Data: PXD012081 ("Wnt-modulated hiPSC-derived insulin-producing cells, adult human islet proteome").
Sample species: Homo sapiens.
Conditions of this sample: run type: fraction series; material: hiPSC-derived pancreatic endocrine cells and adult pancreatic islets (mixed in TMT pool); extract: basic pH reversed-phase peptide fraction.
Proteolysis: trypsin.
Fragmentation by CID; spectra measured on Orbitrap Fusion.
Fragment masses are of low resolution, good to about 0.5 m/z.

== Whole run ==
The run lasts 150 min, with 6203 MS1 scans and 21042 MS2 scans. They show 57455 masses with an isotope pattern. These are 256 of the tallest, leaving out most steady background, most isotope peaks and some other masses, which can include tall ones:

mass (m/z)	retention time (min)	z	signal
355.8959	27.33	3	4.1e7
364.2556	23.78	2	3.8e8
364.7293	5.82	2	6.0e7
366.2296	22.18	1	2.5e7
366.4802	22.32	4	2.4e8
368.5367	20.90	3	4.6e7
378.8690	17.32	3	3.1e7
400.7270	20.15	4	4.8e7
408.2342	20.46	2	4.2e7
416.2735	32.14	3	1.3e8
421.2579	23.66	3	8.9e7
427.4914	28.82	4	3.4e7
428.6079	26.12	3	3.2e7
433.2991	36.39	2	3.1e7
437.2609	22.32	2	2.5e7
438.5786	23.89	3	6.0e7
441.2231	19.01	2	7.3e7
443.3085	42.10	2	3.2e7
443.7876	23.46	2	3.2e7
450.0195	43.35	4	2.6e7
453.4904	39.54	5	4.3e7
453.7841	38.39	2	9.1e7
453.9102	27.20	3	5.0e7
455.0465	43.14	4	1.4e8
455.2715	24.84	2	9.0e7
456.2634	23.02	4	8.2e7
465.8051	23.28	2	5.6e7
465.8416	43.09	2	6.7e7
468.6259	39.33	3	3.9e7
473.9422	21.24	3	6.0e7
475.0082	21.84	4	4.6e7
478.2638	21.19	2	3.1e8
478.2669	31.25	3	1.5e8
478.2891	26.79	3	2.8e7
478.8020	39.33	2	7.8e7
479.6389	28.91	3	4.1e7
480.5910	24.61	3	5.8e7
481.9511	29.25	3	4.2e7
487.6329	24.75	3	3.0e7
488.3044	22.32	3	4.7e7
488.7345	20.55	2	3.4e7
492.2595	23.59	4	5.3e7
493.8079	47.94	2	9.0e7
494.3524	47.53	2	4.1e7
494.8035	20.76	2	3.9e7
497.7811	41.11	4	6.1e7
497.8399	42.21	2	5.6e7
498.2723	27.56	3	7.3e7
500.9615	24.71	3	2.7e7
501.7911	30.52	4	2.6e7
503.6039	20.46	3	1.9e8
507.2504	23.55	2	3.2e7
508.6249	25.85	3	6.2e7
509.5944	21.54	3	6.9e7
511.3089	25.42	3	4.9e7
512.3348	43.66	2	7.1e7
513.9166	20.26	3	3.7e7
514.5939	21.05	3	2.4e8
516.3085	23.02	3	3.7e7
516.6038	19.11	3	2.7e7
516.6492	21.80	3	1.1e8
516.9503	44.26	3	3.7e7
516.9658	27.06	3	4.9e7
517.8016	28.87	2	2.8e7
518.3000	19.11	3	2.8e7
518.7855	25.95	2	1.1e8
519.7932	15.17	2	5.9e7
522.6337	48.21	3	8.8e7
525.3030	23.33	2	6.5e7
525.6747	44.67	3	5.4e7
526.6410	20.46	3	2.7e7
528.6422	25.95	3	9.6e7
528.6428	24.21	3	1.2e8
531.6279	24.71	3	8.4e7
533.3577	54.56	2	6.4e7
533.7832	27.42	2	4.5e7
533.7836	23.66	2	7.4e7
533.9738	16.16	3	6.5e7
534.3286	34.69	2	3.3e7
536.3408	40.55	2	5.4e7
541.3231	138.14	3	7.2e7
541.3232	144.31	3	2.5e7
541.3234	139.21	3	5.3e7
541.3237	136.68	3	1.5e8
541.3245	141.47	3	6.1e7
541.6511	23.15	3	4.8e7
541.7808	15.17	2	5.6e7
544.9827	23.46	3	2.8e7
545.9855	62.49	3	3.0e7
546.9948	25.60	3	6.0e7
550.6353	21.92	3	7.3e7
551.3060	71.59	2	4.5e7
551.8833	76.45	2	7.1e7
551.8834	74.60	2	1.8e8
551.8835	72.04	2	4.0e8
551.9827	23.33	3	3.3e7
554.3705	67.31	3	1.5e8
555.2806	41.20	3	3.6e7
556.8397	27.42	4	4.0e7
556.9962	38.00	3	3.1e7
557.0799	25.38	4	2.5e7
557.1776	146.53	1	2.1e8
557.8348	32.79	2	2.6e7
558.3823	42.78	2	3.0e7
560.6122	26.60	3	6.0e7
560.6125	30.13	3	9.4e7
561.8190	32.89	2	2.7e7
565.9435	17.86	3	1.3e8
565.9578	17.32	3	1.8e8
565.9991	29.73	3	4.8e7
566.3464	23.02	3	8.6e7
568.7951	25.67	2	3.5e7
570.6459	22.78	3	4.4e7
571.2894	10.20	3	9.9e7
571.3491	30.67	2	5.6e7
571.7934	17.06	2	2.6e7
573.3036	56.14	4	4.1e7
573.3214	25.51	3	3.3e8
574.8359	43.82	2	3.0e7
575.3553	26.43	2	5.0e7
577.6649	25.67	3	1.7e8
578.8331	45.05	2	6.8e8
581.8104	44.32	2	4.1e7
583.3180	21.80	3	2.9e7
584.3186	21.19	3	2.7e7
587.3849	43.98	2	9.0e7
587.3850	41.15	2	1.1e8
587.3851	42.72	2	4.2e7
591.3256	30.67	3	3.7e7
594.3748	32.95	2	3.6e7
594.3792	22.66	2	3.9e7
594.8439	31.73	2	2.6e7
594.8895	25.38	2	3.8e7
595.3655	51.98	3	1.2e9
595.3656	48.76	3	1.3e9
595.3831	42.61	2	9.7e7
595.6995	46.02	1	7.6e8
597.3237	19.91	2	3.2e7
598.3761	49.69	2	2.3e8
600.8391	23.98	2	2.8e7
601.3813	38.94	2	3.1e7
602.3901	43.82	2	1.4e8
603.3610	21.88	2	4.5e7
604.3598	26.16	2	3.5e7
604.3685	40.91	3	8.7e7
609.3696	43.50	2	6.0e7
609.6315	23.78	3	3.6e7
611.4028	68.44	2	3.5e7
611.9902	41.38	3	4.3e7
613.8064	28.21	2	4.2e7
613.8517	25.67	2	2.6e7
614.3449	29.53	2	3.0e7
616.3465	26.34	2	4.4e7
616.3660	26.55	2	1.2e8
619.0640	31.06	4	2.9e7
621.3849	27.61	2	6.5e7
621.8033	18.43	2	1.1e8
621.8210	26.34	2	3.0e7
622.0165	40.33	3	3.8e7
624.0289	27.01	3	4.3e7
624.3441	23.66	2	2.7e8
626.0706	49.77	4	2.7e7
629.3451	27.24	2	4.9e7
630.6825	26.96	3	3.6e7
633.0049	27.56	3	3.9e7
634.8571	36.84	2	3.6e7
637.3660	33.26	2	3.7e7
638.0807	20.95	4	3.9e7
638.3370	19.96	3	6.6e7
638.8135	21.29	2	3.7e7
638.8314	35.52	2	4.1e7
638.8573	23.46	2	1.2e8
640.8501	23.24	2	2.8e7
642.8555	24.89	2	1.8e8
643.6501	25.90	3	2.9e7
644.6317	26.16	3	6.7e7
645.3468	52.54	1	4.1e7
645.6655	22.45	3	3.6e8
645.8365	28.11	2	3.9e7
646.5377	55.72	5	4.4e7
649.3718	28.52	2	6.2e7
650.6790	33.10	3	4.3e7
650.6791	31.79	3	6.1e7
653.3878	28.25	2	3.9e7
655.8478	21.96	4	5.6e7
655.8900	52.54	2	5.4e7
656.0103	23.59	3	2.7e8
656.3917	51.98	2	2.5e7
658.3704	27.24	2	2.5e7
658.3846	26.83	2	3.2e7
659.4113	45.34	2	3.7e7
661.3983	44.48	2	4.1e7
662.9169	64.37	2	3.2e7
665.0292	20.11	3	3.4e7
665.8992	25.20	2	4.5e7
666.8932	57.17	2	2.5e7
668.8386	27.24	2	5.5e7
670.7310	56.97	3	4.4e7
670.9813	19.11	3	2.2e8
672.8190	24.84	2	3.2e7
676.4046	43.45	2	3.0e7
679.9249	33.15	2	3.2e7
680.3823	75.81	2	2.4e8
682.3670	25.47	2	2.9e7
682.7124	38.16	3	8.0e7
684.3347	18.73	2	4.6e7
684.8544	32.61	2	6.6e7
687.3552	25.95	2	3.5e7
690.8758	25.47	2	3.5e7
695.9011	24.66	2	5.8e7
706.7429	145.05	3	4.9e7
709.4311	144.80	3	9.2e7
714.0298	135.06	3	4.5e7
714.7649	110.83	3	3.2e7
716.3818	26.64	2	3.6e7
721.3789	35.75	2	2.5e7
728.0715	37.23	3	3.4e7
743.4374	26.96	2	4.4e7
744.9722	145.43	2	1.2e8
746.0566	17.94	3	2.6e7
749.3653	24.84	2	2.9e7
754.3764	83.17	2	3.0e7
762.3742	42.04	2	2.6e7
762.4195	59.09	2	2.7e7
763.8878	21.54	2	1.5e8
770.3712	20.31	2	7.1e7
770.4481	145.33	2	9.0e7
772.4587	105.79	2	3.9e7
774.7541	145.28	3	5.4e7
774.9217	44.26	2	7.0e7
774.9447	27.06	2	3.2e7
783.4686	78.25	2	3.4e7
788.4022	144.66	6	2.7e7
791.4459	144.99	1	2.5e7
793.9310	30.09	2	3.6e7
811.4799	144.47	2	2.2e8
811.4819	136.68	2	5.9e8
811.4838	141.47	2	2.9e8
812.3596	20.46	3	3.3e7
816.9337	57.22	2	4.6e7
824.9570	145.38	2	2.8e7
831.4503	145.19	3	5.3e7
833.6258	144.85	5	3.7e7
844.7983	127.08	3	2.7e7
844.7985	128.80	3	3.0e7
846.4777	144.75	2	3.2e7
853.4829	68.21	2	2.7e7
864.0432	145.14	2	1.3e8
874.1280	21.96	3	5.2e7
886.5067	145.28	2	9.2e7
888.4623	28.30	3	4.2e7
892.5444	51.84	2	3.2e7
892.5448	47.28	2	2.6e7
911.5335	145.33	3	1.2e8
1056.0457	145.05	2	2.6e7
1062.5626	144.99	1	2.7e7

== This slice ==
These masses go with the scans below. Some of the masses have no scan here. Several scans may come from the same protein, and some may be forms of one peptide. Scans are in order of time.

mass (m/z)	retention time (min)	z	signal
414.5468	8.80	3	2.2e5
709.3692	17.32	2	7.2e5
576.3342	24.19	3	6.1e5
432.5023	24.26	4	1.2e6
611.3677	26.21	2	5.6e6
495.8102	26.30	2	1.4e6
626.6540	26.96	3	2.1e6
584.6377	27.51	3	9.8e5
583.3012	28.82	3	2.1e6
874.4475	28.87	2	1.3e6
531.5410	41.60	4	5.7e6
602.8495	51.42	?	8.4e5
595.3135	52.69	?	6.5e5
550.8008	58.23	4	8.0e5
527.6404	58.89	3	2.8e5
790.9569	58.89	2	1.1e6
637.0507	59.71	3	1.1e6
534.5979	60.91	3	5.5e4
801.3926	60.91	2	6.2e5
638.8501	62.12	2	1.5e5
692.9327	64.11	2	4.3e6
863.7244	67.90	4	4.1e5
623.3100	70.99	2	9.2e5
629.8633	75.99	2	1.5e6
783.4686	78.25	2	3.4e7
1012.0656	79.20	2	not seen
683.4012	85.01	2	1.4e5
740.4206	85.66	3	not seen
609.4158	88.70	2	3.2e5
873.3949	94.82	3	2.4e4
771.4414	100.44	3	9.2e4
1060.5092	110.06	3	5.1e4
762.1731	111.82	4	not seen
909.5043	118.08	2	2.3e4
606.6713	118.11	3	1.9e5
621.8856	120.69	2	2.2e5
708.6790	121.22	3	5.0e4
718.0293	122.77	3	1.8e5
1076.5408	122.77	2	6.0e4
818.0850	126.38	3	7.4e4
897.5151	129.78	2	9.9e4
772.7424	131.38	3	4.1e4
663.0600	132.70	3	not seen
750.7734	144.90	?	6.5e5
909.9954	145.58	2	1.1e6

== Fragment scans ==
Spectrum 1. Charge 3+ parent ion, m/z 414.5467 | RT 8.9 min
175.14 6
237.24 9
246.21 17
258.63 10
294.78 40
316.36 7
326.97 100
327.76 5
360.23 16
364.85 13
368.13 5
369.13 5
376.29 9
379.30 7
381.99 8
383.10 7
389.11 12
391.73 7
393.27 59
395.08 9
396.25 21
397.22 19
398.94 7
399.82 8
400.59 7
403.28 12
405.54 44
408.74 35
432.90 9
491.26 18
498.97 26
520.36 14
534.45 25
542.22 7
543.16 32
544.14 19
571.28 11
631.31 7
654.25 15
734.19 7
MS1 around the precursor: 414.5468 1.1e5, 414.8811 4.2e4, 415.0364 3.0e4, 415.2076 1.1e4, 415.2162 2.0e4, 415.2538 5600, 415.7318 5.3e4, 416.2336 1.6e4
Annotation: 175.14 (y1 +R), 360.23 (y3 +NA), 491.26 (y4 +M), 654.25 (y5 +Y), 294.78 (b3^2+ +(tmt)-SRD), 498.97 (b6^2+ +YMN), 534.45 (b7^2+ +A), 571.28 (b3-NH3), 432.90 (b5-H2O^2+), 246.21 (y2 or y4^2+), 376.29 (b4^2+ or y6-H2O^2+), 408.74 (precursor-H2O^3+)
Top candidate: (tmt)-SRDYMNAR
Estimated probability: 99%
Source protein: Cleavage stimulation factor subunit 3 (CSTF3, Q12996)

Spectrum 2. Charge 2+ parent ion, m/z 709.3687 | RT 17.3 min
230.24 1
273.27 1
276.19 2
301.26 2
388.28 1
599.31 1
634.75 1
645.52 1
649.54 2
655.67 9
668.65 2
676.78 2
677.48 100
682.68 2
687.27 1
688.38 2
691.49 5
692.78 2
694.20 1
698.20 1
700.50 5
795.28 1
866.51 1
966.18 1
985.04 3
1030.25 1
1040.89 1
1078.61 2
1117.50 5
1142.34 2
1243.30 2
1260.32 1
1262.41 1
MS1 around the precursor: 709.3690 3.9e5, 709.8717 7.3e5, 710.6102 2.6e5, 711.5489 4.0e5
Annotation: 1117.50 (y10), 301.26 (b1 +(tmt)-A), 700.50 (precursor-H2O^2+)
Top candidate: (tmt)-ASPNPVAM(ox)ETR
Estimated probability: 90%
Source protein: Histone deacetylase complex subunit SAP130 (SAP130, Q9H0E3)

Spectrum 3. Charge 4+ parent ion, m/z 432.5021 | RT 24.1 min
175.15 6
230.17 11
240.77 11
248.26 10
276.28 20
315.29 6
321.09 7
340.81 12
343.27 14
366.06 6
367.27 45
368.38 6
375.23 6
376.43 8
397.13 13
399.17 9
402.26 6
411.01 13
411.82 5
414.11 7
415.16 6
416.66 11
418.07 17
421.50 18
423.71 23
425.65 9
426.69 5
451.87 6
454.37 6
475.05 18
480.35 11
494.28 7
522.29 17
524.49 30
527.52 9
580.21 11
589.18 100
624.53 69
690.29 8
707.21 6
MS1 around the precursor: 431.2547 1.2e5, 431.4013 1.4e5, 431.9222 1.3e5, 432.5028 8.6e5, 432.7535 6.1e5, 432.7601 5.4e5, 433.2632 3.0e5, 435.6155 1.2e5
Annotation: 175.15 (y1 +R), 589.18 (y8^2+), 624.53 (y9^2+ +A), 416.66 (y9^3+), 454.37 (y10^3+ +I), 367.27 (b1 +(tmt)-H), 480.35 (b2 +I), 240.77 (b2^2+), 276.28 (b3^2+ +A), 376.43 (b5^2+ +AE), 368.38 (b1 13C)
Top candidate: (tmt)-HIAAEEVSK(tmt)ER
Estimated probability: 85%
Source protein: Germinal-center associated nuclear protein (MCM3AP, O60318)

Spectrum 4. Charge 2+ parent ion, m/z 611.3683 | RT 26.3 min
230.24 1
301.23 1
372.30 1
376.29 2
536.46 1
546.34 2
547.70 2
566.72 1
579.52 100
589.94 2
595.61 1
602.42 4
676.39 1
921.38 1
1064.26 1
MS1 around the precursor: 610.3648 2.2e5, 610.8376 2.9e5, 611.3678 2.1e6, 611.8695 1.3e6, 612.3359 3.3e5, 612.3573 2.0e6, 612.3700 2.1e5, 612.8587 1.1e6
Annotation: 376.29 (y1 +K(tmt)), 301.23 (b1 +(tmt)-A), 676.39 (b4 +VM(ox)E), 372.30 (a2), 602.42 (precursor-H2O^2+)
Top candidate: (tmt)-AVM(ox)EGIK(tmt)
Estimated probability: 90%
Source protein: CAP-Gly domain-containing linker protein 2 (CLIP2, Q9UDT6)

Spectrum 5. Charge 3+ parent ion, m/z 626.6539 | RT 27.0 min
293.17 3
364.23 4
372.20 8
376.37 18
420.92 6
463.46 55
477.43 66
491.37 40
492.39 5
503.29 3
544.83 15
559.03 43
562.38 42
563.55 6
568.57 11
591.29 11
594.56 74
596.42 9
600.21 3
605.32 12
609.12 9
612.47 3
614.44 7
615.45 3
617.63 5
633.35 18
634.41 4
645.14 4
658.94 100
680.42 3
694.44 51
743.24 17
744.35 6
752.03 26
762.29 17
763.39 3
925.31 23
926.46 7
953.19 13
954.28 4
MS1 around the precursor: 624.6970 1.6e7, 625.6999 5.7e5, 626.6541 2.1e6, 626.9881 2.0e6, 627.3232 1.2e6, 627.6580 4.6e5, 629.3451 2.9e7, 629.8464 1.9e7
Annotation: 376.37 (y1 +K(tmt)), 491.37 (y2 +D), 562.38 (y3 +A), 633.35 (y4 +A), 762.29 (y5 +E), 925.31 (y6 +Y), 463.46 (y6^2+), 568.57 (y8^2+ +PI), 596.42 (b3 +(tmt)-HND), 743.24 (b4 +M(ox)), 372.20 (b4^2+), 420.92 (b5^2+ +P), 477.43 (b6^2+ +I), 559.03 (b7^2+ +Y), 658.94 (b9^2+ +EA), 694.44 (b10^2+ +A), 752.03 (b11^2+ +D), 614.44 (b8-H2O^2+), 492.39 (y2 13C), 563.55 (y3 13C), 634.41 (y4 13C), 763.39 (y5 13C), 926.46 (y6 13C)
Top candidate: (tmt)-HNDM(ox)PIYEAADK(tmt)
Estimated probability: 99%
Source protein: E3 ubiquitin-protein ligase UBR4 (UBR4, Q5T4S7)

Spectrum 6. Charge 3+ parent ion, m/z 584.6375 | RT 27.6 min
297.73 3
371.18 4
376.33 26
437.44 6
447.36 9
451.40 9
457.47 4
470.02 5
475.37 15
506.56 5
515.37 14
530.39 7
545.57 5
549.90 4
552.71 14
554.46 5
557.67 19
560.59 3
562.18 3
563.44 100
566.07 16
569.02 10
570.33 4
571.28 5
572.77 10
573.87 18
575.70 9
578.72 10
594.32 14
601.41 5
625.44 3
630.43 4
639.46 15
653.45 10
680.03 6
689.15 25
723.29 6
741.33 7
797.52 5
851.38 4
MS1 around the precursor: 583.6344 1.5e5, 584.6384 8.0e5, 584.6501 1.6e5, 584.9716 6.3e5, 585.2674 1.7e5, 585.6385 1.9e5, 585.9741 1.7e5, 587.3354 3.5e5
Annotation: 376.33 (y1 +K(tmt)), 447.36 (y2 +A), 851.38 (y5 +QEM(ox)), 741.33 (b5), 371.18 (b5^2+), 451.40 (b6^2+ +C(cam)), 515.37 (b7^2+ +Q), 653.45 (b9^2+ +EM(ox)), 689.15 (b10^2+ +A), 639.46 (y8-H2O^2+), 594.32 (y3 or b4), 578.72 (precursor-H2O^3+)
Top candidate: (tmt)-GIGHFC(cam)QEM(ox)AK(tmt)
Estimated probability: 99%
Source protein: Serine dehydratase-like (SDSL, Q96GA7)

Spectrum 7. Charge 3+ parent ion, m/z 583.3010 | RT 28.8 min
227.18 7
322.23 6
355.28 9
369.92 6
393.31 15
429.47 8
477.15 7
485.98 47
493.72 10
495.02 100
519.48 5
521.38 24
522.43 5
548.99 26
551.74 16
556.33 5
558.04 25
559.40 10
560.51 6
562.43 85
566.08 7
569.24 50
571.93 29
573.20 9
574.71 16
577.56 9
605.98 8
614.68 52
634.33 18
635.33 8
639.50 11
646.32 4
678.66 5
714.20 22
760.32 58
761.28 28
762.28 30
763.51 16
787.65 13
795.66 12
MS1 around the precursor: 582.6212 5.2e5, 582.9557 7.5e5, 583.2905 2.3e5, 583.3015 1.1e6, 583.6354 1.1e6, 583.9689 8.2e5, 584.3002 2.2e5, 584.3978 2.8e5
Annotation: 322.23 (y2 +M(ox)R), 393.31 (y3 +A), 521.38 (y4 +Q), 634.33 (y5 +L), 762.28 (y6 +Q), 495.02 (y8^2+ +PE), 551.74 (y9^2+ +N), 559.40 (b3 +(tmt)-SLE), 646.32 (b4 +S), 760.32 (b5 +N), 429.47 (b6^2+ +P), 493.72 (b7^2+ +E), 558.04 (b8^2+ +Q), 614.68 (b9^2+ +L), 678.66 (b10^2+ +Q), 714.20 (b11^2+ +A), 787.65 (b12^2+ +M(ox)), 485.98 (y8-H2O^2+), 548.99 (b8-H2O^2+), 577.56 (precursor-H2O^3+), 522.43 (y4 13C), 635.33 (y5 13C), 761.28 (b5 13C)
Top candidate: (tmt)-SLESNPEQLQAM(ox)R
Estimated probability: 99%
Source protein: Helicase MOV-10 (MOV10, Q9HCE1)

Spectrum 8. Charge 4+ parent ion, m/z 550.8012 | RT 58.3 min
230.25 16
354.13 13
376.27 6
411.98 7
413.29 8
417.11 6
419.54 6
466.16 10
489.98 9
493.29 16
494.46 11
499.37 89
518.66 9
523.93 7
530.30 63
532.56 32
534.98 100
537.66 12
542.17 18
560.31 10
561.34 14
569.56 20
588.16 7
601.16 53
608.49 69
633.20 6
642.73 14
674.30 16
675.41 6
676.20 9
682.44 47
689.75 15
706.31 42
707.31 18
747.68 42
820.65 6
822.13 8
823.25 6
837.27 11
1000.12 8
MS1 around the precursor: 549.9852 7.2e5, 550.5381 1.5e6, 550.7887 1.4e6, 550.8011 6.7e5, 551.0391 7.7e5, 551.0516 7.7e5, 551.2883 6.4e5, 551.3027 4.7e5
Annotation: 706.31 (y6), 532.56 (y7^2+ +K(tmt)), 682.44 (y9^2+ +YH), 674.30 (b4), 837.27 (b5 +Y), 569.56 (b7^2+ +YH), 747.68 (b8^2+ +K(tmt)), 499.37 (b8^3+), 676.20 (b13^3+), 601.16 (y8^2+ or y12^3+), 675.41 (b4 13C), 707.31 (y6 13C)
Top candidate: (tmt)-LGC(cam)NYYHK(tmt)PSVFTR
Estimated probability: 99%
Source protein: Chymotrypsin-like elastase family member 2A (CELA2A, P08217)

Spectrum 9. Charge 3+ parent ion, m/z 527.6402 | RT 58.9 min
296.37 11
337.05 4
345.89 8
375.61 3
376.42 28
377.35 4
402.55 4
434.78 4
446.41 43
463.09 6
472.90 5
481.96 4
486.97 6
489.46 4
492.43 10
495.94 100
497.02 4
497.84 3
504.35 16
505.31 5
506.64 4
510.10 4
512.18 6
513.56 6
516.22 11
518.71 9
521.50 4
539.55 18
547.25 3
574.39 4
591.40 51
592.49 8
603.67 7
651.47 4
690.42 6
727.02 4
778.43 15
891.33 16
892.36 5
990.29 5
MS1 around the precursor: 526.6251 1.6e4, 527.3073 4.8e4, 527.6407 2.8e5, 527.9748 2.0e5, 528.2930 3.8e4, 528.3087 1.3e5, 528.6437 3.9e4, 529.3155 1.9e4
Annotation: 376.42 (y1 +K(tmt)), 504.35 (y2 +Q), 591.40 (y3 +S), 296.37 (y3^2+), 690.42 (y4 +V), 345.89 (y4^2+), 778.43 (b5), 446.41 (b6^2+ +L), 495.94 (b7^2+ +V), 539.55 (b8^2+ +S), 574.39 (y3-NH3), 505.31 (y2 13C), 592.49 (y3 13C)
Top candidate: (tmt)-FTDGQLVSQK(tmt)
Estimated probability: 99%
Source protein: Egl nine homolog 1 (EGLN1, Q9GZT9)

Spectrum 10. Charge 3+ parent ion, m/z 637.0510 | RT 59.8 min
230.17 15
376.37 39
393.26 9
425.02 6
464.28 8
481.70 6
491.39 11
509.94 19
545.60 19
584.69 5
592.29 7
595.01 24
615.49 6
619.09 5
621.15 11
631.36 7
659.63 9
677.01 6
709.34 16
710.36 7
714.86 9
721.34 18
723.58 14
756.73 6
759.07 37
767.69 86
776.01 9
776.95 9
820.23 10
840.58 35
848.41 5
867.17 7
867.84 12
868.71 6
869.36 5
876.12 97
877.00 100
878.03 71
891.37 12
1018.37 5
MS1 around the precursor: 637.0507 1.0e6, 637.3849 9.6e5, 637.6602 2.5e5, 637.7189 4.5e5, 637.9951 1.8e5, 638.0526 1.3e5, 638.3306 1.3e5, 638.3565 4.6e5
Annotation: 376.37 (y1 +K(tmt)), 491.39 (y2 +D), 848.41 (y3 +K(tmt)), 425.02 (y3^2+), 509.94 (y5^2+ +GL), 545.60 (y6^2+ +A), 595.01 (y7^2+ +V), 659.63 (y8^2+ +E), 723.58 (y9^2+ +Q), 759.07 (y10^2+ +A), 393.26 (b1 +(tmt)-Y), 464.28 (b2 +A), 592.29 (b3 +Q), 721.34 (b4 +E), 820.23 (b5 +V), 891.37 (b6 +A), 767.69 (b10^2+), 631.36 (precursor-H2O^3+)
Top candidate: (tmt)-YAQEVAGLK(tmt)DK(tmt)
Estimated probability: 99%
Source protein: CAP-Gly domain-containing linker protein 2 (CLIP2, Q9UDT6)

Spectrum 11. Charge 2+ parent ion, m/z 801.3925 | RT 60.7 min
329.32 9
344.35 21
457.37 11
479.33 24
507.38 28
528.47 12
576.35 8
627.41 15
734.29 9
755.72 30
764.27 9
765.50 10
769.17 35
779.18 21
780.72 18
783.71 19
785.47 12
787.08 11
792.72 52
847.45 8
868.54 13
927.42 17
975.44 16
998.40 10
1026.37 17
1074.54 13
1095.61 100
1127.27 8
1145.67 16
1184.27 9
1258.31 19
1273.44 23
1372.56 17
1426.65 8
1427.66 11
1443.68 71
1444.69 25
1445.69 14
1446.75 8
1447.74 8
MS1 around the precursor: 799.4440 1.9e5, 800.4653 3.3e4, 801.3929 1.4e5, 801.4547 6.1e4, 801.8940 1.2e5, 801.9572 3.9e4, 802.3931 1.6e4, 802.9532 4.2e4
Annotation: 998.40 (y8), 1095.61 (y9 +P), 344.35 (b1 +(tmt)-N), 507.38 (b2 +Y), 764.27 (b4 +PC(cam)), 927.42 (b5 +Y), 1026.37 (b6 +V), 1427.66 (b10), 457.37 (y4-H2O), 329.32 (y6-H2O^2+), 479.33 (a2), 576.35 (y5 or a3), 792.72 (precursor-H2O^2+)
Top candidate: (tmt)-NYPC(cam)YVTGWGR
Estimated probability: 99%
Source protein: Chymotrypsin-like elastase family member 2A (CELA2A, P08217) (or a close relative)

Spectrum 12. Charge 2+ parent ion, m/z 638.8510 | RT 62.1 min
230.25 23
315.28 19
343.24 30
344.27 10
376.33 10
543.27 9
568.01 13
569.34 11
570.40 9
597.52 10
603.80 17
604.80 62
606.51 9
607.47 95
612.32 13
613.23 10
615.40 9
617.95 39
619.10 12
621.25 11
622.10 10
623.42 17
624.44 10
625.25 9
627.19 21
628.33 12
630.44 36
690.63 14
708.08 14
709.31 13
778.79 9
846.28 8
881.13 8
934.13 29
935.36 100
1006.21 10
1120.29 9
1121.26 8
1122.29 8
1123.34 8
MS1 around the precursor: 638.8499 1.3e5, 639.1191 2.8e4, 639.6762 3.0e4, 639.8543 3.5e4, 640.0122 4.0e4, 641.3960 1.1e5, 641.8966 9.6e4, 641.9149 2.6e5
Annotation: 708.08 (y5), 934.13 (y7 +PE), 343.24 (b1 +(tmt)-L), 569.34 (b3 +PE), 315.28 (a1)
Top candidate: (tmt)-LPEYIC(cam)PR
Estimated probability: 80%
Source protein: E3 ubiquitin-protein ligase RNF115 (RNF115, Q9Y4L5), if the peptide is right

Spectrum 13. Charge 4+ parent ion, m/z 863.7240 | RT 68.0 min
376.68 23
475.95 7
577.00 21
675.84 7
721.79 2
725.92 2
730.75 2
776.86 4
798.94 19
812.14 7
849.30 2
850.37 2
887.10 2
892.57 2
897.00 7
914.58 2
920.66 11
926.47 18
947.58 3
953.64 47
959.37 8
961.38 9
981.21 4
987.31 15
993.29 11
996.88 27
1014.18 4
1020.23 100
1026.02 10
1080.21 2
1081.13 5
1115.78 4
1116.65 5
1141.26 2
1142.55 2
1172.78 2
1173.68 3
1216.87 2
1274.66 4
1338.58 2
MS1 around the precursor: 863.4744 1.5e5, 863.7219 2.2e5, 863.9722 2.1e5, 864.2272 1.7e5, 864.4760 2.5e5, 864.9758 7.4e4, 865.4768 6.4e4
Annotation: 376.68 (y1 +K(tmt)), 675.84 (y4 +VTV), 776.86 (y5 +T), 730.75 (y12^2+)
Top candidate: (tmt)-AQ(deam)GPAASAEEPK(tmt)PVEAPAANSDQTVTVK(tmt)
Estimated probability: 50%
Source protein: Brain acid soluble protein 1 (BASP1, P80723), if the peptide is right

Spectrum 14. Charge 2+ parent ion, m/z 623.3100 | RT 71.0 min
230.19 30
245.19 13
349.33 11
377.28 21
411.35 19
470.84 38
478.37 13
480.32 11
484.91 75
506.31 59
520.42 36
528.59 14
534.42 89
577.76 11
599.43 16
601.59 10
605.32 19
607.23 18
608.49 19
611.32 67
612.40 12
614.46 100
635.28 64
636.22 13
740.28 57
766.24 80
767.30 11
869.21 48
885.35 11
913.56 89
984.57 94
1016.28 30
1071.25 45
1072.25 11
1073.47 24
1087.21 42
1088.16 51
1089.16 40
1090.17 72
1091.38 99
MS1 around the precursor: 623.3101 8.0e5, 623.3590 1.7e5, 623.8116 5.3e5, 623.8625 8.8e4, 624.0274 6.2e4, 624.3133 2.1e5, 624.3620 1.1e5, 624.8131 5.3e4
Annotation: 480.32 (y4), 611.32 (y5 +M), 740.28 (y6 +E), 869.21 (y7 +E), 377.28 (b1 +(tmt)-F), 506.31 (b2 +E), 635.28 (b3 +E), 766.24 (b4 +M), 913.56 (b5 +F), 984.57 (b6 +A), 245.19 (y2-NH3), 349.33 (a1), 478.37 (a2), 607.23 (a3), 885.35 (a5), 614.46 (precursor-H2O^2+), 612.40 (y5 13C), 636.22 (b3 13C), 767.30 (b4 13C)
Top candidate: (tmt)-FEEMFASR
Estimated probability: 99%
Source protein: RNA guanine-N7 methyltransferase activating subunit (RAMAC, Q9BTL3) (or a close relative)

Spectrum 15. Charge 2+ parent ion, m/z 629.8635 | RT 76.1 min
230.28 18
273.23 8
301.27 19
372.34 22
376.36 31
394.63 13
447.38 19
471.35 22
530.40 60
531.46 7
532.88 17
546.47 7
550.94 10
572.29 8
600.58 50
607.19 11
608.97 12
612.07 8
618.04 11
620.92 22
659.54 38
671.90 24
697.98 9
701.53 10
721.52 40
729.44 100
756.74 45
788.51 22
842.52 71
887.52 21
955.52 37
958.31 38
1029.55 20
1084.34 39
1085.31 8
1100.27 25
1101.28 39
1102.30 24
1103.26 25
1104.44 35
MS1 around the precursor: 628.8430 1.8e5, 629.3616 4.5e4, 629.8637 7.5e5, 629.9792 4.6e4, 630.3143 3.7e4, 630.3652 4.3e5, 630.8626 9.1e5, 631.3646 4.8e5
Annotation: 530.40 (y4), 659.54 (y5 +E), 788.51 (y6 +E), 394.63 (y6^2+), 887.52 (y7 +V), 958.31 (y8 +A), 301.27 (b1 +(tmt)-A), 372.34 (b2 +A), 471.35 (b3 +V), 600.58 (b4 +E), 729.44 (b5 +E), 842.52 (b6 +L), 955.52 (b7 +L), 273.23 (a1), 572.29 (a4), 701.53 (a5), 620.92 (precursor-H2O^2+), 531.46 (y4 13C)
Top candidate: (tmt)-AAVEELLER
Estimated probability: 99%
Source protein: Tubulin-specific chaperone C (TBCC, Q15814)

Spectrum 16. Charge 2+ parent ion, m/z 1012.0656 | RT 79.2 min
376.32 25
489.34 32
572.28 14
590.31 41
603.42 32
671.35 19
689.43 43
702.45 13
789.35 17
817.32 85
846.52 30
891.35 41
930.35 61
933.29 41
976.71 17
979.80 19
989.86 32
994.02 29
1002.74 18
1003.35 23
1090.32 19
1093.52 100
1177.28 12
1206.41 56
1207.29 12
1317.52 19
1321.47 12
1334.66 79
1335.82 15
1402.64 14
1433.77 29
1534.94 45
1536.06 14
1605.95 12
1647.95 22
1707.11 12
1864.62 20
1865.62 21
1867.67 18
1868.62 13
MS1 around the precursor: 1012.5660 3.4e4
Annotation: 376.32 (y1 +K(tmt)), 603.42 (y3 +NL), 702.45 (y4 +V), 789.35 (y5 +S), 846.52 (y6 +G), 933.29 (y7 +S), 1093.52 (y8 +C(cam)), 1206.41 (y9 +I), 1334.66 (y10 +Q), 1433.77 (y11 +V), 1534.94 (y12 +T), 1605.95 (y13 +A), 1707.11 (y14 +T), 590.31 (b4), 689.43 (b5 +V), 817.32 (b6 +Q), 930.35 (b7 +I), 1090.32 (b8 +C(cam)), 1321.47 (b11 +SGS), 1647.95 (b14 +VNL), 572.28 (b4-H2O), 671.35 (b5-H2O), 1402.64 (b12-H2O), 489.34 (y2 or b3), 1003.35 (precursor-H2O^2+), 1207.29 (y9 13C), 1335.82 (y10 13C), 1536.06 (y12 13C)
Top candidate: (tmt)-STATVQIC(cam)SGSVNLK(tmt)
Estimated probability: 99%
Source protein: Protein odr-4 homolog (ODR4, Q5SWX8)

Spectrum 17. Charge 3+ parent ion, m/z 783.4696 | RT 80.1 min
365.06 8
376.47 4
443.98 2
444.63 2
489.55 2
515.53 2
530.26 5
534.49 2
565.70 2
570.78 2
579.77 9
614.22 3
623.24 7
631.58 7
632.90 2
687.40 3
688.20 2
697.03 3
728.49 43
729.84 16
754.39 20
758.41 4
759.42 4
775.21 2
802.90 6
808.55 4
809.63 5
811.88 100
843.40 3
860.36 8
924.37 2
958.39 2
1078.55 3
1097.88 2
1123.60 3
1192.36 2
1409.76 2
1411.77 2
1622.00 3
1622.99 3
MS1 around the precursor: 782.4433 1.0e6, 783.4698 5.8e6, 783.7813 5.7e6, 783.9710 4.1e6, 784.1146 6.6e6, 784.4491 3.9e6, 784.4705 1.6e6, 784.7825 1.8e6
Annotation: 376.47 (y1 +K(tmt)), 579.77 (y8^2+), 1411.77 (y10 +RP), 570.78 (y8-H2O^2+)
Top candidate: (tmt)-ILHC(cam)LARPEARRGNVK(tmt)
Estimated probability: 40%

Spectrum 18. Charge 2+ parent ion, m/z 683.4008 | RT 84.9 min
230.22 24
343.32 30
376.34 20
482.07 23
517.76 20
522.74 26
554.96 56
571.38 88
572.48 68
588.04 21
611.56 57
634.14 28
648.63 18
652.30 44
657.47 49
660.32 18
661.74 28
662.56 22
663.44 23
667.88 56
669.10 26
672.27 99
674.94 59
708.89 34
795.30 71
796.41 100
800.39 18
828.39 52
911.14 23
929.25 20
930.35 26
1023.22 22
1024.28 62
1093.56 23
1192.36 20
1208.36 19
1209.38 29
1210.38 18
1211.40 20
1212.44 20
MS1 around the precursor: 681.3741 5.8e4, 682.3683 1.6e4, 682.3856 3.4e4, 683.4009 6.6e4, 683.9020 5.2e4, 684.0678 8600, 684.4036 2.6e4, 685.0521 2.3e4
Annotation: 795.30 (y7), 343.32 (b1 +(tmt)-I), 571.38 (b3 +LD), 672.27 (b4 +T)
Top candidate: (tmt)-ILDTSVAYVR
Estimated probability: 90%
Source protein: Kinesin-like protein KIF1B (KIF1B, O60333)

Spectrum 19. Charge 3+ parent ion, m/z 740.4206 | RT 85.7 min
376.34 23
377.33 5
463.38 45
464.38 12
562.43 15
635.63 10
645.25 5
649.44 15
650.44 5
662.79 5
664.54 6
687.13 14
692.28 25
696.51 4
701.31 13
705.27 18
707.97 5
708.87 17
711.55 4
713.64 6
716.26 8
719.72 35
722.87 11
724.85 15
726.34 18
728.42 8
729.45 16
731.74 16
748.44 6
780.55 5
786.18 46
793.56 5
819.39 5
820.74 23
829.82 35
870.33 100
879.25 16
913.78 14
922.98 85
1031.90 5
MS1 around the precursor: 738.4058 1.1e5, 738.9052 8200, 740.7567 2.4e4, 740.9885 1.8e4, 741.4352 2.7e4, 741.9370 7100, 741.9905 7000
Annotation: 376.34 (y1 +K(tmt)), 463.38 (y2 +S), 562.43 (y3 +V), 649.44 (y4 +S), 748.44 (y5 +V), 819.39 (y6 +A), 870.33 (y15^2+), 701.31 (b11^2+), 786.18 (b13^2+ +AV), 829.82 (b14^2+ +S), 879.25 (b15^2+ +V), 922.98 (b16^2+ +S), 635.63 (b10-H2O^2+), 820.74 (b14-H2O^2+), 913.78 (b16-H2O^2+), 729.45 (a4), 377.33 (y1 13C), 464.38 (y2 13C), 650.44 (y4 13C)
Top candidate: (tmt)-HNLYVAESGSLAVSVSK(tmt)
Estimated probability: 99%
Source protein: Chymotrypsin-like elastase family member 2A (CELA2A, P08217) (or a close relative)

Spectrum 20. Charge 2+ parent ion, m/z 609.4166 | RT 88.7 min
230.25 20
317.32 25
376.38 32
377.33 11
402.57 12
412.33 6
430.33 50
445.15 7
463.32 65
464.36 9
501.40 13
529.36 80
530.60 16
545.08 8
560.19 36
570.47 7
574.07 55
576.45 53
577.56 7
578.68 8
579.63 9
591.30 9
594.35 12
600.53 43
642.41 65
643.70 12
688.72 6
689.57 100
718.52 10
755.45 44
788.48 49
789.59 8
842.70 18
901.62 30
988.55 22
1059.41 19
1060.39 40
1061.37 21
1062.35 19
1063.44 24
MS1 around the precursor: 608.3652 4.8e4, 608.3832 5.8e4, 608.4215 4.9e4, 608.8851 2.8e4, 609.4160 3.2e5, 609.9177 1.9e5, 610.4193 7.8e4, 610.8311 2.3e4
Annotation: 376.38 (y1 +K(tmt)), 463.32 (y2 +S), 576.45 (y3 +I), 689.57 (y4 +L), 788.48 (y5 +V), 901.62 (y6 +L), 317.32 (b1 +(tmt)-S), 430.33 (b2 +L), 529.36 (b3 +V), 642.41 (b4 +L), 755.45 (b5 +I), 842.70 (b6 +S), 445.15 (y2-H2O), 412.33 (b2-H2O), 402.57 (a2), 501.40 (a3), 600.53 (precursor-H2O^2+), 377.33 (y1 13C), 464.36 (y2 13C), 577.56 (y3 13C), 789.59 (y5 13C)
Top candidate: (tmt)-SLVLISK(tmt)
Estimated probability: 35%
Competing matches: (tmt)-SLVIISK(tmt) - 30%; (tmt)-SLVILSK(tmt) - 30%
Source protein: Protein DENND6A (DENND6A, Q8IWF6) (or a close relative)

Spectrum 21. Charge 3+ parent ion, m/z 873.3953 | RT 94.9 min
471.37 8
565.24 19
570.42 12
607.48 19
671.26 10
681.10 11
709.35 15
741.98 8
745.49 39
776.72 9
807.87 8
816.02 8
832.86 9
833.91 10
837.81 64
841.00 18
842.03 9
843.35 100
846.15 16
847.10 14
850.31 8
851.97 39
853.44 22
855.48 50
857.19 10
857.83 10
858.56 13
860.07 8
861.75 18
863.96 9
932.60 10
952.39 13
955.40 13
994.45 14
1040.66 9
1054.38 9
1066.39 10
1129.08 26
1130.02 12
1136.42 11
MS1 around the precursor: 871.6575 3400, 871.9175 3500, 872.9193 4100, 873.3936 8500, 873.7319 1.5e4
Annotation: 709.35 (y6), 776.72 (y12^2+), 833.91 (y13^2+ +N), 853.44 (b5), 952.39 (b6 +V), 1066.39 (b7 +N), 607.48 (b8^2+ +F), 681.10 (b9^2+ +M(ox)), 745.49 (b10^2+ +E), 955.40 (b13^2+ +PC(cam)Y)
Top candidate: (tmt)-HPEIFVNFM(ox)EPC(cam)YGSC(cam)TER
Estimated probability: 90%
Source protein: Nuclear pore complex protein Nup214 (NUP214, P35658)

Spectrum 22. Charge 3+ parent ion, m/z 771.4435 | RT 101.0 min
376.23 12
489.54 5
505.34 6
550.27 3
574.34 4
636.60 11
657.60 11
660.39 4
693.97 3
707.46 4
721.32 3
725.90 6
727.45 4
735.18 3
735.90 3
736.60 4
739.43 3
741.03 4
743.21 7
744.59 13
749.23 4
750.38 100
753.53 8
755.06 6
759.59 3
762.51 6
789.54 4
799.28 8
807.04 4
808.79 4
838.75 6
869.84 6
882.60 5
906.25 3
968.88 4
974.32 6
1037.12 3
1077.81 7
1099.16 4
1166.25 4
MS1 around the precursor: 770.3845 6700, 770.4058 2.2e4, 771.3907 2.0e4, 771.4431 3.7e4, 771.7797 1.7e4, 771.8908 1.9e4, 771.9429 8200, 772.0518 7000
Annotation: 376.23 (y1 +K(tmt)), 636.60 (y3 +FL), 574.34 (b3 +(tmt)-TQD), 725.90 (b8^2+)
Top candidate: (tmt)-TQDEM(ox)K(tmt)ENIIFLK(tmt)
Estimated probability: 90%
Source protein: Protein mono-ADP-ribosyltransferase PARP9 (PARP9, Q8IXQ6)

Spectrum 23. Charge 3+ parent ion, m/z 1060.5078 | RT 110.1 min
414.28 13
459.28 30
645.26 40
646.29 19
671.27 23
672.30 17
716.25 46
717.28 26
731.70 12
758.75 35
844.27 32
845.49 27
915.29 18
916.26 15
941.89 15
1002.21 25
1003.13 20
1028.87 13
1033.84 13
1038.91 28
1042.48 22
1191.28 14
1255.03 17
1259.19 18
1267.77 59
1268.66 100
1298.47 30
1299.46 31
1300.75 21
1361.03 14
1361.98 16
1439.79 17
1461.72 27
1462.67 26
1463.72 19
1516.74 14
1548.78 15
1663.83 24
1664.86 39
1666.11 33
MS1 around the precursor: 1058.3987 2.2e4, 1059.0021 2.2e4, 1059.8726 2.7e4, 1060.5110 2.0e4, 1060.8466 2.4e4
Annotation: 459.28 (y4), 645.26 (y6 +GE), 716.25 (y7 +A), 1191.28 (y12), 1516.74 (y15 +PLD), 758.75 (y15^2+), 941.89 (y18^2+ +YSD), 1255.03 (y24^2+), 414.28 (b2 +(tmt)-IA), 671.27 (b4 +PC(cam)), 1298.47 (b10), 1461.72 (b11 +Y), 1548.78 (b12 +S), 1663.83 (b13 +D), 1038.91 (b17^2+), 1267.77 (b22^2+), 1361.03 (b24^2+ +GE), 1259.19 (b22-H2O^2+), 646.29 (y6 13C), 717.28 (y7 13C), 1299.46 (b10 13C), 1462.67 (b11 13C)
Top candidate: (tmt)-IAPC(cam)PSQDSLYSDPLDSTSAQ(deam)AGEGVQR
Estimated probability: 55%
Competing matches: (tmt)-IAPC(cam)PSQDSLYSDPLDSTSAQAGEGVQ(deam)R - 15%
Source protein: Docking protein 1 (DOK1, Q99704), if the peptide is right

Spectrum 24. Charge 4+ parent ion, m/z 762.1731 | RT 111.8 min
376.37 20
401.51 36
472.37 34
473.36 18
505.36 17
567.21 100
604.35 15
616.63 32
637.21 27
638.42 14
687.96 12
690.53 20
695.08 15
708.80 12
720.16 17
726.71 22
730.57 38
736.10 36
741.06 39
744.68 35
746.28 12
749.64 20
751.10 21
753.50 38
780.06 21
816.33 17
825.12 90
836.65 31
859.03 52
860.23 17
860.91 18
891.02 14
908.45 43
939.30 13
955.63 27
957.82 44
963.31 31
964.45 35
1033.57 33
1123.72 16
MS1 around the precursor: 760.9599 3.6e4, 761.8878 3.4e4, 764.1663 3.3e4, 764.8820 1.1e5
Annotation: 472.37 (y4), 687.96 (y10^2+), 744.68 (y11^2+ +L), 908.45 (y14^2+ +PMV), 957.82 (y15^2+ +V), 720.16 (y17^3+ +ED), 401.51 (b3^2+ +(tmt)-VK(tmt)D), 567.21 (b6^2+ +SED), 616.63 (b7^2+ +V), 730.57 (b9^2+ +PM), 780.06 (b10^2+ +V), 836.65 (b11^2+ +L)
Top candidate: (tmt)-VK(tmt)DSEDVPMVLVGNK(tmt)C(cam)DLPSR
Estimated probability: 99%
Source protein: GTPase KRas (KRAS, P01116)

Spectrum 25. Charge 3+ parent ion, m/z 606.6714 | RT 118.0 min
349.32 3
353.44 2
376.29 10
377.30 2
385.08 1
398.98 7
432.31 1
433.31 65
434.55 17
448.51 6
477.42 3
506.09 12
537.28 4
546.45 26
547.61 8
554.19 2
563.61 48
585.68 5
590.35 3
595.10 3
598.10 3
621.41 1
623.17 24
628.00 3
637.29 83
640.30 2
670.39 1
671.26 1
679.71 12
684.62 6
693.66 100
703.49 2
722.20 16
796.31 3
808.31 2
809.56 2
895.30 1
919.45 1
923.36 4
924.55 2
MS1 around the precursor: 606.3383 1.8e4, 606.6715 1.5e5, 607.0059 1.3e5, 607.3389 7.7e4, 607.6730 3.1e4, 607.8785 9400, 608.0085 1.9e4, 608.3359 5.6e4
Annotation: 376.29 (y1 +K(tmt)), 433.31 (y2 +G), 546.45 (y3 +L), 808.31 (y5 +DF), 923.36 (y6 +D), 537.28 (b3 +(tmt)-HGI), 349.32 (b4^2+ +C(cam)), 796.31 (b5 +V), 398.98 (b5^2+), 448.51 (b6^2+ +V), 506.09 (b7^2+ +D), 563.61 (b8^2+ +D), 637.29 (b9^2+ +F), 722.20 (b11^2+ +LG), 628.00 (b9-H2O^2+), 693.66 (b10^2+ or y4), 377.30 (y1 13C), 547.61 (y3 13C), 924.55 (y6 13C)
Top candidate: (tmt)-HGIC(cam)VVDDFLGK(tmt)
Estimated probability: 99%
Source protein: Egl nine homolog 1 (EGLN1, Q9GZT9)

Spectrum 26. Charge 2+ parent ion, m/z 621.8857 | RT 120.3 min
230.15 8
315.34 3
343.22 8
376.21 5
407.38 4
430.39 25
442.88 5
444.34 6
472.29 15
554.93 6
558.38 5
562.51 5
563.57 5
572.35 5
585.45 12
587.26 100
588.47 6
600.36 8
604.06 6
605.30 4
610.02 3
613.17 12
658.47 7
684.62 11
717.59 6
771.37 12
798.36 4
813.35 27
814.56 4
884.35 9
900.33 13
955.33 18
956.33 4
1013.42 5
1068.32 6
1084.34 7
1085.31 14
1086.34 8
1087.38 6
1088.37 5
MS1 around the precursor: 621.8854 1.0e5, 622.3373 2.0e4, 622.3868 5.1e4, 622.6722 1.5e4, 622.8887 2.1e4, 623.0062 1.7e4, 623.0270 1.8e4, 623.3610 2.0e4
Annotation: 430.39 (y4), 658.47 (y6 +VE), 771.37 (y7 +I), 900.33 (y8 +E), 343.22 (b1 +(tmt)-L), 472.29 (b2 +E), 585.45 (b3 +I), 684.62 (b4 +V), 813.35 (b5 +E), 884.35 (b6 +A), 955.33 (b7 +A), 315.34 (a1), 444.34 (a2), 956.33 (b7 13C)
Top candidate: (tmt)-LEIVEAAIR
Estimated probability: 99%
Source protein: Transmembrane protein 45B (TMEM45B, Q96B21)

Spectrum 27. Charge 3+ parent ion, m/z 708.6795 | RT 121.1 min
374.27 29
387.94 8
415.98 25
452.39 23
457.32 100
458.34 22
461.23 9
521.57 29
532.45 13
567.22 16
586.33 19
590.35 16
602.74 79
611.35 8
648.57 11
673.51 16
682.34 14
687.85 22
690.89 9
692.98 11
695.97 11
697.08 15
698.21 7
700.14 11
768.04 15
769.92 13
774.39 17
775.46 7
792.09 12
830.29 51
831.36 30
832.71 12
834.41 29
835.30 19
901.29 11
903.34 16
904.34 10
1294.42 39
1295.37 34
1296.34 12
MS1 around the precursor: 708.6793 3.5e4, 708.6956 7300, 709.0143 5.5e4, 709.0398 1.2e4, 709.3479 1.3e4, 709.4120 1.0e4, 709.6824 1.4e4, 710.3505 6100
Annotation: 457.32 (y4), 586.33 (y5 +E), 830.29 (y7 +PF), 415.98 (y7^2+), 901.29 (y8 +A), 611.35 (y10^2+ +C(cam)C(cam)), 768.04 (y13^2+ +LAE), 590.35 (b4), 774.39 (b6 +LA), 387.94 (b6^2+), 903.34 (b7 +E), 452.39 (b7^2+), 532.45 (b8^2+ +C(cam)), 1294.42 (b10 +C(cam)A), 769.92 (b12^2+ +PF), 834.41 (b13^2+ +E), 458.34 (y4 13C), 775.46 (b6 13C), 831.36 (y7 13C), 904.34 (b7 13C), 1295.37 (b10 13C)
Top candidate: (tmt)-AFAALAEC(cam)C(cam)APFEPGQR
Estimated probability: 90%
Source protein: GEM-interacting protein (GMIP, Q9P107)

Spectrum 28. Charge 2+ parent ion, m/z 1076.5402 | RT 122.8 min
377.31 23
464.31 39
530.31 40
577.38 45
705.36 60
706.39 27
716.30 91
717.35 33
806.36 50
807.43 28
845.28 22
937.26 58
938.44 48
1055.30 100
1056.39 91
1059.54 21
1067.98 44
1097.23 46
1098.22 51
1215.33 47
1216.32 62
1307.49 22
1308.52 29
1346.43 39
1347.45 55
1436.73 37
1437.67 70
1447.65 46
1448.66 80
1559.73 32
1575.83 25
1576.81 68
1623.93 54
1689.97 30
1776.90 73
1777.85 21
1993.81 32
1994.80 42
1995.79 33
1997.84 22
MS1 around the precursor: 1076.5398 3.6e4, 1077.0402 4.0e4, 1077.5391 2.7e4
Annotation: 530.31 (y5), 716.30 (y7 +GE), 845.28 (y8 +E), 1055.30 (y10 +PI), 1215.33 (y11 +C(cam)), 1346.43 (y12 +M), 1447.65 (y13 +T), 1575.83 (y14 +Q), 377.31 (b1 +(tmt)-F), 464.31 (b2 +S), 577.38 (b3 +I), 705.36 (b4 +Q), 806.36 (b5 +T), 937.26 (b6 +M), 1097.23 (b7 +C(cam)), 1307.49 (b9 +PI), 1436.73 (b10 +E), 706.39 (b4 13C), 717.35 (y7 13C), 807.43 (b5 13C)
Top candidate: (tmt)-FSIQTMC(cam)PIEGEGNIAR
Estimated probability: 99%
Source protein: Aminoacyl tRNA synthase complex-interacting multifunctional protein 2 (AIMP2, Q13155)

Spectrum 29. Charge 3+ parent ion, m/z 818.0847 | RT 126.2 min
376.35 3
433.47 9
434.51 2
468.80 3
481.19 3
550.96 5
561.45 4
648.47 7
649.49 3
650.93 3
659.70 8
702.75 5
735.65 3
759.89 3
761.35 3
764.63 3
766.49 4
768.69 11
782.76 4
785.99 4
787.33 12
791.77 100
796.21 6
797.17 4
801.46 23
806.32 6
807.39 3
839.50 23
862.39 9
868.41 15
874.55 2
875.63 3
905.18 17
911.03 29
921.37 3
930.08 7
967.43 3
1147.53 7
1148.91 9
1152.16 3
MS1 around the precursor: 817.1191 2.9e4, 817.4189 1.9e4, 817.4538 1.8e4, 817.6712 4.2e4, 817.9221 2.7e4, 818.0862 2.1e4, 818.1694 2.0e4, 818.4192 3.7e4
Annotation: 806.32 (y6), 921.37 (y7 +D), 659.70 (b7^2+), 766.49 (b9^2+ +VD), 874.55 (a4), 807.39 (y6 13C)
Top candidate: (tmt)-SK(tmt)NNWNDVDDFNWLAR
Estimated probability: 60%
Source protein: Tubulin-specific chaperone C (TBCC, Q15814), if the peptide is right

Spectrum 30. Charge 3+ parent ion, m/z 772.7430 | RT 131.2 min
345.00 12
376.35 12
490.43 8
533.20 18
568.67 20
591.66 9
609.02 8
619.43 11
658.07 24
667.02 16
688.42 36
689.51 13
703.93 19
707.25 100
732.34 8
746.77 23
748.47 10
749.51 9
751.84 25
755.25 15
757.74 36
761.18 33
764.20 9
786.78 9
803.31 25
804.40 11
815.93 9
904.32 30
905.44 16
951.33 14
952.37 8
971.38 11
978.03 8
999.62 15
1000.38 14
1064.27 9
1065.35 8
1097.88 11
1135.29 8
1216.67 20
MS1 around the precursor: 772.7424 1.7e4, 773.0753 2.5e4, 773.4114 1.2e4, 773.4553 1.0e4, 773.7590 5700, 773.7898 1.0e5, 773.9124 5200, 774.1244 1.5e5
Annotation: 376.35 (y1 +K(tmt)), 688.42 (y4 +PQS), 803.31 (y5 +D), 904.32 (y6 +T), 591.66 (y8^2+ +NY), 951.33 (b7), 1064.27 (b8 +L), 533.20 (b8^2+), 568.67 (b9^2+ +A), 707.25 (b11^2+ +NY), 757.74 (b12^2+ +T), 971.38 (b16^2+), 748.47 (b12-H2O^2+), 689.51 (y4 13C), 804.40 (y5 13C), 905.44 (y6 13C), 952.37 (b7 13C)
Top candidate: (tmt)-YSDVSGLLANYTDPQSK(tmt)
Estimated probability: 99%
Source protein: INO80 complex subunit C (INO80C, Q6PI98)

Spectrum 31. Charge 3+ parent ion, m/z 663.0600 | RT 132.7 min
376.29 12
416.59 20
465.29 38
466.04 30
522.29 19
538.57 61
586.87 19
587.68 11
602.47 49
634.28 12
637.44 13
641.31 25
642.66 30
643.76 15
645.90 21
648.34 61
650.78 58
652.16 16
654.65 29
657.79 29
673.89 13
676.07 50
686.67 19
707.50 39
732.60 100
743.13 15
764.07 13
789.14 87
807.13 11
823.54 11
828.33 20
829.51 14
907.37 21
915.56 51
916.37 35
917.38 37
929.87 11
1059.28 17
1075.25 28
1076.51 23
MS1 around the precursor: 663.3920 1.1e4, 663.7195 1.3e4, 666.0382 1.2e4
Annotation: 686.67 (b2 +(tmt)-K(tmt)V), 465.29 (b4^2+ +QD), 650.78 (b7^2+ +LEQ), 828.33 (b10^2+ +LIE), 907.37 (b12^2+ +SA)
Top candidate: (tmt)-K(tmt)VQDLEQLIESAR
Estimated probability: 85%
Source protein: Small G protein signaling modulator 1 (SGSM1, Q2NKQ1)

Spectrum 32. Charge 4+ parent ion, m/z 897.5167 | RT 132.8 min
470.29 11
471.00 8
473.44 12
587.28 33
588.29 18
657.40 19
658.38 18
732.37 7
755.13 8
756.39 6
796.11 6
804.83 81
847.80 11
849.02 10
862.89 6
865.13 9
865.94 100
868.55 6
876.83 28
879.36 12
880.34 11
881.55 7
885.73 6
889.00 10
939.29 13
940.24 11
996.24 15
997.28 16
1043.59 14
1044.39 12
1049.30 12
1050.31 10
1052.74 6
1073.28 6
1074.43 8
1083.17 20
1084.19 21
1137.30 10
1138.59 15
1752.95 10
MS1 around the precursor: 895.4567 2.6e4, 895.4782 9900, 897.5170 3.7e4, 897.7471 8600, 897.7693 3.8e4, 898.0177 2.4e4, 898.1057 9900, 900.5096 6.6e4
Annotation: 587.28 (y8^2+), 756.39 (y11^2+ +HLS), 939.29 (b6), 470.29 (b6^2+), 1052.74 (b7 +L), 473.44 (b2 or y6^2+)
Top candidate: (tmt)-NETLDHLISLSGAVQLRHLSNNLETLLK(tmt)
Estimated probability: 35%
Source protein: F-box/WD repeat-containing protein 2 (FBXW2, Q9UKT8), if the peptide is right

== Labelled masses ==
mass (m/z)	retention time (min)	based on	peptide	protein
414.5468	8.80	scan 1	(tmt)-SRDYMNAR	CSTF3
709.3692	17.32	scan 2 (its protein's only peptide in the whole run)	(tmt)-ASPNPVAM(ox)ETR	SAP130 (rests on one peptide)
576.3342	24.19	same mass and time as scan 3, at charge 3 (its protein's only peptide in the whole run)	(tmt)-HIAAEEVSK(tmt)ER	MCM3AP (rests on one peptide)
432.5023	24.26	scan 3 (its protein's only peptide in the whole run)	(tmt)-HIAAEEVSK(tmt)ER	MCM3AP (rests on one peptide)
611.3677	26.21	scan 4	(tmt)-AVM(ox)EGIK(tmt)	CLIP2
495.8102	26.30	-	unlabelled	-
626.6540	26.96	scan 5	(tmt)-HNDM(ox)PIYEAADK(tmt)	UBR4
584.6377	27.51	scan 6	(tmt)-GIGHFC(cam)QEM(ox)AK(tmt)	SDSL
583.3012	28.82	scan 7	(tmt)-SLESNPEQLQAM(ox)R	MOV10
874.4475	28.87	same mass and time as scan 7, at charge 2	(tmt)-SLESNPEQLQAM(ox)R	MOV10
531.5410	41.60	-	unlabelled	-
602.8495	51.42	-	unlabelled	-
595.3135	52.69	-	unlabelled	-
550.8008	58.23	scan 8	(tmt)-LGC(cam)NYYHK(tmt)PSVFTR	CELA2A
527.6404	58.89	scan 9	(tmt)-FTDGQLVSQK(tmt)	EGLN1
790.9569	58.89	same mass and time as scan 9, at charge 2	(tmt)-FTDGQLVSQK(tmt)	EGLN1
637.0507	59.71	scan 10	(tmt)-YAQEVAGLK(tmt)DK(tmt)	CLIP2
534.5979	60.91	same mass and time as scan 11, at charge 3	(tmt)-NYPC(cam)YVTGWGR	CELA2A (or a close relative)
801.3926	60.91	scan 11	(tmt)-NYPC(cam)YVTGWGR	CELA2A (or a close relative)
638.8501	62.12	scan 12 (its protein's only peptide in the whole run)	(tmt)-LPEYIC(cam)PR (uncertain)	RNF115, if the peptide is right (rests on one peptide)
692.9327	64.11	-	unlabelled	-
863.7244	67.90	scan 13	(tmt)-AQ(deam)GPAASAEEPK(tmt)PVEAPAANSDQTVTVK(tmt) (uncertain)	BASP1, if the peptide is right
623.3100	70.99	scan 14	(tmt)-FEEMFASR	RAMAC (or a close relative)
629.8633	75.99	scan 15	(tmt)-AAVEELLER	TBCC
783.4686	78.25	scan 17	(tmt)-ILHC(cam)LARPEARRGNVK(tmt) (only a guess)	-
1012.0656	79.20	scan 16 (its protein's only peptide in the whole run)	(tmt)-STATVQIC(cam)SGSVNLK(tmt)	ODR4 (rests on one peptide)
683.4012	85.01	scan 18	(tmt)-ILDTSVAYVR	KIF1B
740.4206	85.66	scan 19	(tmt)-HNLYVAESGSLAVSVSK(tmt)	CELA2A (or a close relative)
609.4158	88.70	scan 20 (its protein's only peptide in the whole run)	(tmt)-SLVLISK(tmt) (I or L uncertain)	DENND6A (or a close relative) (rests on one peptide)
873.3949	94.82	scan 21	(tmt)-HPEIFVNFM(ox)EPC(cam)YGSC(cam)TER	NUP214
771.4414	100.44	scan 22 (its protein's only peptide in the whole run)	(tmt)-TQDEM(ox)K(tmt)ENIIFLK(tmt)	PARP9 (rests on one peptide)
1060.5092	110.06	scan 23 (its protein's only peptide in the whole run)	(tmt)-IAPC(cam)PSQDSLYSDPLDSTSAQ(deam)AGEGVQR (uncertain)	DOK1, if the peptide is right (rests on one peptide)
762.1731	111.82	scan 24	(tmt)-VK(tmt)DSEDVPMVLVGNK(tmt)C(cam)DLPSR	KRAS
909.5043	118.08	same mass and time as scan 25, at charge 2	(tmt)-HGIC(cam)VVDDFLGK(tmt)	EGLN1
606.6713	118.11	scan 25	(tmt)-HGIC(cam)VVDDFLGK(tmt)	EGLN1
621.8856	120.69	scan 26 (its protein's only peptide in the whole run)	(tmt)-LEIVEAAIR	TMEM45B (rests on one peptide)
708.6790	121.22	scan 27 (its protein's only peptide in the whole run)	(tmt)-AFAALAEC(cam)C(cam)APFEPGQR	GMIP (rests on one peptide)
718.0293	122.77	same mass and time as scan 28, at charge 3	(tmt)-FSIQTMC(cam)PIEGEGNIAR	AIMP2
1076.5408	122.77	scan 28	(tmt)-FSIQTMC(cam)PIEGEGNIAR	AIMP2
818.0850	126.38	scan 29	(tmt)-SK(tmt)NNWNDVDDFNWLAR (uncertain)	TBCC, if the peptide is right
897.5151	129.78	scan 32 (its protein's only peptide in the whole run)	(tmt)-NETLDHLISLSGAVQLRHLSNNLETLLK(tmt) (only a guess)	FBXW2, if the peptide is right (rests on one peptide)
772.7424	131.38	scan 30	(tmt)-YSDVSGLLANYTDPQSK(tmt)	INO80C
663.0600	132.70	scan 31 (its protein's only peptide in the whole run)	(tmt)-K(tmt)VQDLEQLIESAR	SGSM1 (rests on one peptide)
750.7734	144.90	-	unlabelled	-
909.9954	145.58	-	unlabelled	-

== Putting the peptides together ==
- Scans 4 and 10: 2 peptides of CAP-Gly domain-containing linker protein 2 (CLIP2, Q9UDT6). These scans cover residues 588-598 and 651-657 of its 1046 residues.
- Scans 8, 11 and 19: 3 peptides of Chymotrypsin-like elastase family member 2A (CELA2A, P08217). These scans cover residues 88-104, 152-162 and 241-254 of its 269 residues. 2 of the peptides could also come from a close relative.
- Scans 9 and 25: 2 peptides of Egl nine homolog 1 (EGLN1, Q9GZT9). These scans cover residues 205-216 and 235-244 of its 426 residues.